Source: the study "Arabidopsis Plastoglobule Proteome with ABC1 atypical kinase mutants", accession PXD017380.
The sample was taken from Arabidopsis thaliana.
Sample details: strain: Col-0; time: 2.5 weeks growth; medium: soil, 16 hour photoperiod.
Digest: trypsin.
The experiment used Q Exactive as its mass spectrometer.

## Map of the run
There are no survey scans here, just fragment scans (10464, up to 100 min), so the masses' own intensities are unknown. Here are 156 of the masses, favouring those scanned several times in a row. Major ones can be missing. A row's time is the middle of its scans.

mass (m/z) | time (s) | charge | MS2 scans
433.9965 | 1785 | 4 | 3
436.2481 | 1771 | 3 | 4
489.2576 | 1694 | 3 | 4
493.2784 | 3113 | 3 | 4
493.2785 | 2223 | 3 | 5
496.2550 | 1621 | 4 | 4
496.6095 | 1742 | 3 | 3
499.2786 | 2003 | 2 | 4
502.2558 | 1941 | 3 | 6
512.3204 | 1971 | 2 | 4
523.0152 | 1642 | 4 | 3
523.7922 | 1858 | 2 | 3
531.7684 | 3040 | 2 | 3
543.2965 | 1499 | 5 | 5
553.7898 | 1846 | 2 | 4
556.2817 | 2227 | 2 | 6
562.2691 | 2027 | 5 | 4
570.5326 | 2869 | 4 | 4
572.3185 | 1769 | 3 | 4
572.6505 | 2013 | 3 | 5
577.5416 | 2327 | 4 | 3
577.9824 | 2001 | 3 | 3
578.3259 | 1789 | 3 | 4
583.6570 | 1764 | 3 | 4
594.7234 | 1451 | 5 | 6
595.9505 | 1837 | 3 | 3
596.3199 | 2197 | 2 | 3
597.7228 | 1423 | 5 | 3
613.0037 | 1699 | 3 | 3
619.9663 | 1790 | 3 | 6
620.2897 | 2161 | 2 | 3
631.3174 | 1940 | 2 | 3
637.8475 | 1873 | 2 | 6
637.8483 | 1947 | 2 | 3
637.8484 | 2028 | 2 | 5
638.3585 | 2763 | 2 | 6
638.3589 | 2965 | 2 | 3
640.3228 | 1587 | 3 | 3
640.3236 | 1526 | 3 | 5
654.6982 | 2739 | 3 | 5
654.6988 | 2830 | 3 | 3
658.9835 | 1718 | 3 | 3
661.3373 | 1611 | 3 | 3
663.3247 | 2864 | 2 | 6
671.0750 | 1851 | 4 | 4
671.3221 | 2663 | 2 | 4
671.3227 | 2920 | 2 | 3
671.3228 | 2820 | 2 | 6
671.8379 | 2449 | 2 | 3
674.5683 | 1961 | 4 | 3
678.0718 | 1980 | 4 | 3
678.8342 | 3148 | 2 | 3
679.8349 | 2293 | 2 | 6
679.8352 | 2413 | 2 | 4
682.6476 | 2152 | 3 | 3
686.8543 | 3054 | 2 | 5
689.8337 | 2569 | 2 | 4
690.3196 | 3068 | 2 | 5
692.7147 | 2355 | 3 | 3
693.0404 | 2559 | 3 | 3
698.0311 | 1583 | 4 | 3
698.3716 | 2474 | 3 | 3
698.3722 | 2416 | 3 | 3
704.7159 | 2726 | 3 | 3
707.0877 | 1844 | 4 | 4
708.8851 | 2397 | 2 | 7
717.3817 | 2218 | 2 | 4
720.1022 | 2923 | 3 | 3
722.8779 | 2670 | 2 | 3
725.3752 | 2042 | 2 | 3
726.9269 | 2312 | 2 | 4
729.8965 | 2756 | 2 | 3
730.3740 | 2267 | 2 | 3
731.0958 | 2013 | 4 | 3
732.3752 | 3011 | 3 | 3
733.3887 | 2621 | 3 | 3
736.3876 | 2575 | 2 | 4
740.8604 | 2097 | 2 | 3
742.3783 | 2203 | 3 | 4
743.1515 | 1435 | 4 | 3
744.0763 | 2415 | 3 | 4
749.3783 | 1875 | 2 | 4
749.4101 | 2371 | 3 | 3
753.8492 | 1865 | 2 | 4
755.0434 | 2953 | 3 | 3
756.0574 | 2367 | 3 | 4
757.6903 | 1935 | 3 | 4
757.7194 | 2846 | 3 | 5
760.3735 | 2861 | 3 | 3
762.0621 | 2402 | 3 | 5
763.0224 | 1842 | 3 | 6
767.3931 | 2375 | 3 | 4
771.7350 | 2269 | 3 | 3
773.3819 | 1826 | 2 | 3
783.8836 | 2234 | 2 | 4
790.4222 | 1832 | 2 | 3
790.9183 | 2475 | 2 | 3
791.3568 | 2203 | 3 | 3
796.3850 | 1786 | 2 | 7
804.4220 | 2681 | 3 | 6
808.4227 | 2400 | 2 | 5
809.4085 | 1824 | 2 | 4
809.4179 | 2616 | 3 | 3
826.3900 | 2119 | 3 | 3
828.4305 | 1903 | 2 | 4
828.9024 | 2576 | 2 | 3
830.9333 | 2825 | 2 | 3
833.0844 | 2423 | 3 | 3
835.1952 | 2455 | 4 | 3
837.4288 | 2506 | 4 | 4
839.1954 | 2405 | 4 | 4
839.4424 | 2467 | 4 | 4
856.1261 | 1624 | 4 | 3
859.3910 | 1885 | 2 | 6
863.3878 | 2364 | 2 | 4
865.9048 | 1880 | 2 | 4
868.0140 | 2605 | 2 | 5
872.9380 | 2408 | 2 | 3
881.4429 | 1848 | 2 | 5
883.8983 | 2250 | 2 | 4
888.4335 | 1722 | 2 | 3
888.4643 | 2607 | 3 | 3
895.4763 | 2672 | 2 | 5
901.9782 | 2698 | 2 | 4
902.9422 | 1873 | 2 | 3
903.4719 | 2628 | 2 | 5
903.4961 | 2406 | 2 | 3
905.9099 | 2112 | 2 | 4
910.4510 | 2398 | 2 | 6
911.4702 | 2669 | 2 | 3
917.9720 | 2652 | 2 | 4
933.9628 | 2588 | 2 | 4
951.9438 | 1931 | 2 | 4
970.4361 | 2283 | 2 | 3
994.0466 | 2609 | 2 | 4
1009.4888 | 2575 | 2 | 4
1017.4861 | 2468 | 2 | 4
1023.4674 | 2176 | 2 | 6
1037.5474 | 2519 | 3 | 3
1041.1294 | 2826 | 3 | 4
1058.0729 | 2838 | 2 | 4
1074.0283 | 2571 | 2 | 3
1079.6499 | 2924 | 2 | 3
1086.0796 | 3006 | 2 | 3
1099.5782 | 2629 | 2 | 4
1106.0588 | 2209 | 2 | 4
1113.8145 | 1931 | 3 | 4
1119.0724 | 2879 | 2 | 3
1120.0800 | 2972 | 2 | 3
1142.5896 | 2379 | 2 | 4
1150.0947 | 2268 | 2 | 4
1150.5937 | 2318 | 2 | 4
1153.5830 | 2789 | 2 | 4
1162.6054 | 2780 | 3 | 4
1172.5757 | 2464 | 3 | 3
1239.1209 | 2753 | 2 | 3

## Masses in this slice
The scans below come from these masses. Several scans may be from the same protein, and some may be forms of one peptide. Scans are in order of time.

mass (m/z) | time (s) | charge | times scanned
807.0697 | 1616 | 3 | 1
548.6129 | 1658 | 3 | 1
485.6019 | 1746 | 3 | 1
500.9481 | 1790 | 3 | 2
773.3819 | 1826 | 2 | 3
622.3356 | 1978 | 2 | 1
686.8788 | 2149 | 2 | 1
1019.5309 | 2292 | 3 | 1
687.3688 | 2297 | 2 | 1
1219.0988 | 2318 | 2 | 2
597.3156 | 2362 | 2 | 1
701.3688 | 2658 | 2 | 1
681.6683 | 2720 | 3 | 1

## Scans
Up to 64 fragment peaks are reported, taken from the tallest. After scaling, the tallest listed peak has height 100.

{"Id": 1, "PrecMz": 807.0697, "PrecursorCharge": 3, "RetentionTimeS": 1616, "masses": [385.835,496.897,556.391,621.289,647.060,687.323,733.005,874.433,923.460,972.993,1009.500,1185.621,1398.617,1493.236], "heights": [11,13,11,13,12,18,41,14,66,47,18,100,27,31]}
Labelled peaks:
874.433 → y8
1185.621 → y11
923.460 → y18^2
972.993 → y19^2
Candidate: TTNSAVAAM(ox)EGGKPTIVTNAEGQR (about even)
Protein: Heat shock 70 kDa protein 6, chloroplastic (HSP70-6, Q9STW6) (or a close relative), if the peptide is right

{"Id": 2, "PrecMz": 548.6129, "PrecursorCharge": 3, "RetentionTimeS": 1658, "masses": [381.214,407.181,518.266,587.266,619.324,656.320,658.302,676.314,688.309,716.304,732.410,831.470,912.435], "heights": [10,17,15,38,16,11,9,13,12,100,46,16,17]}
Labelled peaks:
381.214 → y3
518.266 → y4
619.324 → y5
732.410 → y6
831.470 → y7
587.266 → b5
716.304 → b6
407.181 → b7^2
912.435 → b8
688.309 → a6
Candidate: MRPSDEPVLTHSFK (almost certain)
Protein: Patellin-3 (PATL3, Q56Z59)

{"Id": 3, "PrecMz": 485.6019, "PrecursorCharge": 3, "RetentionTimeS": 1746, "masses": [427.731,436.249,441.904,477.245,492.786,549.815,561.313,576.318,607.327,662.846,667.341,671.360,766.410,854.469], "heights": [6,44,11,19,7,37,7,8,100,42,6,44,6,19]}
Labelled peaks:
561.313 → y5
436.249 → y8^2
492.786 → y9^2
549.815 → y10^2
607.327 → y11^2
671.360 → y12^2
854.469 → y8-17
427.731 → y8-17^2
662.846 → y12-17^2
Candidate: LQDNIPGRPFAAR (almost certain)
Protein: Translocase of chloroplast 132, chloroplastic (TOC132, Q9SLF3)

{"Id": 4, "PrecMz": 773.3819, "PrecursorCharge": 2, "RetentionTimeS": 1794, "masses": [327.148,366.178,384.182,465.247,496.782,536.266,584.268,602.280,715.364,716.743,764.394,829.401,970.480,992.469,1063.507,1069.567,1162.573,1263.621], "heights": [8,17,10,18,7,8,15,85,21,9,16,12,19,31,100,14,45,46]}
Labelled peaks:
602.280 → y5
715.364 → y6
829.401 → y7
992.469 → y8
1063.507 → y9
1162.573 → y10
1263.621 → y11
584.268 → y5-18
366.178 → b4-18
465.247 → b5-18
Candidate: GPQTVAYNLPNDEK (almost certain)
Protein: Nudix hydrolase 3 (NUDT3, Q8L831)

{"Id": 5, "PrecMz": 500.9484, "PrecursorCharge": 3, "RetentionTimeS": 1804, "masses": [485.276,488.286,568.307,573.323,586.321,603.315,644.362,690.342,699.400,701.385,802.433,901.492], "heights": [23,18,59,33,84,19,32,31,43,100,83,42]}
Labelled peaks:
573.323 → y5
644.362 → y6
701.385 → y7
802.433 → y8
485.276 → b4
586.321 → b5
699.400 → b6
568.307 → b5-18
Candidate: KQDITITGAS(fo)TLPK (less likely) or KQDITITGAST(fo)LPK (less likely)
Localization is not certain.
Protein: Heat shock 70 kDa protein 6, chloroplastic (HSP70-6, Q9STW6) (or a close relative), if the peptide is right

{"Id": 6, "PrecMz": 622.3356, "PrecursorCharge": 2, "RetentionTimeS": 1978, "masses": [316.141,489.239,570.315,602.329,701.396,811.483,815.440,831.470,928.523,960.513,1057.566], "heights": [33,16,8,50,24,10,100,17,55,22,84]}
Labelled peaks:
489.239 → y4
602.329 → y5
701.396 → y6
815.440 → y7
928.523 → y8
1057.566 → y9
Candidate: SVEINVLQGER (almost certain)
Protein: Heat shock 70 kDa protein 6, chloroplastic (HSP70-6, Q9STW6) (or a close relative)

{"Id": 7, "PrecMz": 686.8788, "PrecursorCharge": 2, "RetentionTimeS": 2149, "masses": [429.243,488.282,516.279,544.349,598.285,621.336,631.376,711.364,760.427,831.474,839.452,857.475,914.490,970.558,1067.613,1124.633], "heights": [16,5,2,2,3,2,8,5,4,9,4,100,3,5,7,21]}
Labelled peaks:
544.349 → y5
631.376 → y6
760.427 → y7
857.475 → y8
429.243 → y8^2
970.558 → y9
1067.613 → y10
1124.633 → y11
516.279 → b5
839.452 → y8-18
598.285 → int PESIGN
Candidate: FTGPIPESIGNIK (almost certain)
Protein: Leucine-rich repeat (LRR) family protein (AN1_LOCUS4092, A0A654EST8)

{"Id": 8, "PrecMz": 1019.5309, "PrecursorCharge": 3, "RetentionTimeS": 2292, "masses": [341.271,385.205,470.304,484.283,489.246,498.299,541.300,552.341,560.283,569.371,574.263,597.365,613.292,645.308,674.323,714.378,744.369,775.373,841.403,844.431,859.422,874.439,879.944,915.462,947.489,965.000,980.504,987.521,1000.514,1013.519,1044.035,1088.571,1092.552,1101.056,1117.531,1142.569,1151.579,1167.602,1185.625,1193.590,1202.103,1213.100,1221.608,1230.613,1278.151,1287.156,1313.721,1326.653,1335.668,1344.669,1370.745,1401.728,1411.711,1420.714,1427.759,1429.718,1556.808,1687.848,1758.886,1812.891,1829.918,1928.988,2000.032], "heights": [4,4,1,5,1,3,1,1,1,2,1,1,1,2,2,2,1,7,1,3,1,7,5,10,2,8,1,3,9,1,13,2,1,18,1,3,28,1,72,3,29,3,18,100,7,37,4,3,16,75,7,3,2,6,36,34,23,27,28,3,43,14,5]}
Labelled peaks:
489.246 → y4
560.283 → y5
674.323 → y6
775.373 → y7
874.439 → y8
987.521 → y9
1088.571 → y10
1185.625 → y11
1313.721 → y12
1370.745 → y13
1427.759 → y14
1556.808 → y15
1687.848 → y16
844.431 → y16^2
1758.886 → y17
879.944 → y17^2
1829.918 → y18
915.462 → y18^2
1928.988 → y19
965.000 → y19^2
2000.032 → y20
1000.514 → y20^2
1044.035 → y21^2
1101.056 → y22^2
1151.579 → y23^2
1202.103 → y24^2
1230.613 → y25^2
1287.156 → y26^2
1344.669 → y27^2
1429.718 → y29^2
484.283 → b5
597.365 → b6
1812.891 → y18-17
1092.552 → y22-17^2
1142.569 → y23-18^2
1193.590 → y24-17^2
1221.608 → y25-18^2
1278.151 → y26-18^2
1335.668 → y27-18^2
1420.714 → y29-18^2
569.371 → a6
1013.519 → prec-18^3
Candidate: VVGIDLGTTNSAVAAMEGGKPTIVTNAEGQR (almost certain)
Protein: Heat shock 70 kDa protein 6, chloroplastic (HSP70-6, Q9STW6) (or a close relative)

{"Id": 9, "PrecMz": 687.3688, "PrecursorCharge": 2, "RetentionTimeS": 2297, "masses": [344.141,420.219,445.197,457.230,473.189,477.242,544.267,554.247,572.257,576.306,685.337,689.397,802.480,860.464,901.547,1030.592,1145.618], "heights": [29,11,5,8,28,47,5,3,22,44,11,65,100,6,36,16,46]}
Labelled peaks:
420.219 → y4
477.242 → y5
576.306 → y6
689.397 → y7
802.480 → y8
901.547 → y9
1030.592 → y10
1145.618 → y11
473.189 → b4
572.257 → b5
685.337 → b6
554.247 → b5-18
445.197 → a4
457.230 → int IDEV
Candidate: DIDEVILVGGSTR (almost certain)
Protein: Heat shock 70 kDa protein 6, chloroplastic (HSP70-6, Q9STW6) (or a close relative)

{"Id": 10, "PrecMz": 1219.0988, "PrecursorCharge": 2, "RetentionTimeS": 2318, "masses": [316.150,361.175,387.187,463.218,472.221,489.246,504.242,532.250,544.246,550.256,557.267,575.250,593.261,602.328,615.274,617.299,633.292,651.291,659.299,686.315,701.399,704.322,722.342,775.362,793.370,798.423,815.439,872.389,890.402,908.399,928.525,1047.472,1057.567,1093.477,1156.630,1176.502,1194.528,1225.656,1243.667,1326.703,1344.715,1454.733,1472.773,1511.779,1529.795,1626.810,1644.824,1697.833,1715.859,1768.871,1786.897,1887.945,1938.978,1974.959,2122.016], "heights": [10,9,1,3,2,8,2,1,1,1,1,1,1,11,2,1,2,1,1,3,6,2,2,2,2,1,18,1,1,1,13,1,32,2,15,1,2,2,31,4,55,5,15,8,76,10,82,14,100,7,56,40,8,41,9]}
Relative to scan 6, the neutral mass is about 1193.53 Da heavier. Shared peaks include scan 6's y4, y5, y6, y7, y8 and y9.
Labelled peaks:
489.246 → y4
602.328 → y5
701.399 → y6
815.439 → y7
928.525 → y8
1057.567 → y9
1156.630 → y10
1243.667 → y11
1344.715 → y12
1472.773 → y13
1529.795 → y14
1644.824 → y15
1715.859 → y16
1786.897 → y17
1887.945 → y18
1974.959 → y19
316.150 → b3
463.218 → b4
550.256 → b5
722.342 → b7
793.370 → b8
908.399 → b9
1093.477 → b11
1194.528 → b12
472.221 → y4-17
1225.656 → y11-18
1326.703 → y12-18
1511.779 → y14-18
1626.810 → y15-18
1697.833 → y16-18
1768.871 → y17-18
633.292 → b6-18
704.322 → b7-18
775.362 → b8-18
890.402 → b9-18
Candidate: SEVFSTAADGQTSVEINVLQGER (almost certain)
Protein: Heat shock 70 kDa protein 6, chloroplastic (HSP70-6, Q9STW6) (or a close relative)

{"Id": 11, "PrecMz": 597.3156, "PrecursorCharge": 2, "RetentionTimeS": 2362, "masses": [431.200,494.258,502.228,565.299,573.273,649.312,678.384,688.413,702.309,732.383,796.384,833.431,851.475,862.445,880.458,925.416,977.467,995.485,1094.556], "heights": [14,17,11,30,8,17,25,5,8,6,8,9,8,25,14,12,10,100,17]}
Labelled peaks:
494.258 → y4
565.299 → y5
678.384 → y6
880.458 → y7
995.485 → y8
1094.556 → y9
862.445 → y7-18
977.467 → y8-18
502.228 → int DW(ox)LA
Candidate: VVDW(ox)LAAEFK (highly likely)
Protein: Heat shock 70 kDa protein 6, chloroplastic (HSP70-6, Q9STW6)

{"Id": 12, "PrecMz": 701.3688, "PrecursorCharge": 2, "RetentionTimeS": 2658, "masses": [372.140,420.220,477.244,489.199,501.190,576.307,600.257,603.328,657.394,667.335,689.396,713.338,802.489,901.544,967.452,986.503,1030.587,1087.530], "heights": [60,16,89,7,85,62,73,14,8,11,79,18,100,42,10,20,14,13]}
Relative to scan 9, the neutral mass is about 28.00 Da heavier. Shared peaks include scan 9's y4, y5, y6, y7, y8, y9 and y10. Shifted by that mass: scan 9's b4 to 501.190, b5 to 600.257, b6 to 713.338.
Labelled peaks:
420.220 → y4
477.244 → y5
576.307 → y6
689.396 → y7
802.489 → y8
901.544 → y9
1030.587 → y10
372.140 → b3
501.190 → b4
600.257 → b5
713.338 → b6
Candidate: (fo)-DIDEVILVGGSTR (highly likely)
Protein: Heat shock 70 kDa protein 6, chloroplastic (HSP70-6, Q9STW6) (or a close relative)

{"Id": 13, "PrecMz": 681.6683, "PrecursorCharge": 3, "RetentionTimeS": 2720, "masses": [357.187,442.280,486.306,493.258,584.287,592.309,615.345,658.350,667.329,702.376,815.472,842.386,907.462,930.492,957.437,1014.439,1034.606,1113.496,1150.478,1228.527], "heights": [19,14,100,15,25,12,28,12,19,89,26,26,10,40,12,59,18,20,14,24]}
Labelled peaks:
486.306 → y4
615.345 → y5
702.376 → y6
815.472 → y7
930.492 → y8
842.386 → b7
1014.439 → b9
1113.496 → b10
1228.527 → b11
592.309 → y11-18^2
Candidate: VEIESLFDGVDLSEPLTR and an aluminium ion in place of three protons (+23.958 Da), position not fixed by the fragments (about even)
Protein: Heat shock 70 kDa protein BIP2 (BIP2, Q39043), if the peptide is right

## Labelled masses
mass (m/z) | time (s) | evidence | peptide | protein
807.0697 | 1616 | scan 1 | TTNSAVAAM(ox)EGGKPTIVTNAEGQR (uncertain) | HSP70-6 (or a close relative), if the peptide is right
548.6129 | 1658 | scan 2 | MRPSDEPVLTHSFK | PATL3
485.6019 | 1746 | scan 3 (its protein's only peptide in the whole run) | LQDNIPGRPFAAR | TOC132 (rests on one peptide)
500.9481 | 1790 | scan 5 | KQDITITGAS(fo)TLPK (only a guess) | HSP70-6 (or a close relative), if the peptide is right
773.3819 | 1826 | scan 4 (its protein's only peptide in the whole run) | GPQTVAYNLPNDEK | NUDT3 (rests on one peptide)
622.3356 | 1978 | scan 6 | SVEINVLQGER | HSP70-6 (or a close relative)
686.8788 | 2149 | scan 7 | FTGPIPESIGNIK | Leucine-rich repeat (LRR) family protein (A0A654EST8)
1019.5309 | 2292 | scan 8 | VVGIDLGTTNSAVAAMEGGKPTIVTNAEGQR | HSP70-6 (or a close relative)
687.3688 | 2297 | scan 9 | DIDEVILVGGSTR | HSP70-6 (or a close relative)
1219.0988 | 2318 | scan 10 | SEVFSTAADGQTSVEINVLQGER | HSP70-6 (or a close relative)
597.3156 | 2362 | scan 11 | VVDW(ox)LAAEFK | HSP70-6
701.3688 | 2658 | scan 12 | (fo)-DIDEVILVGGSTR | HSP70-6 (or a close relative)
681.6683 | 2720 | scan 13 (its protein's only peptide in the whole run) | VEIESLFDGVDLSEPLTR with an aluminium ion in place of three protons (+23.958 Da) (unlocalised) (only a guess) | BIP2, if the peptide is right (rests on one peptide)

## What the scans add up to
- Scans 6, 8, 9, 10, 11 and 12: 5 peptides of Heat shock 70 kDa protein 6, chloroplastic (HSP70-6, Q9STW6). These scans cover residues 80-110, 307-316, 404-416 and 494-516 of its 718 residues. 4 of the peptides could also come from a close relative. Scans 1 and 5 may belong here too.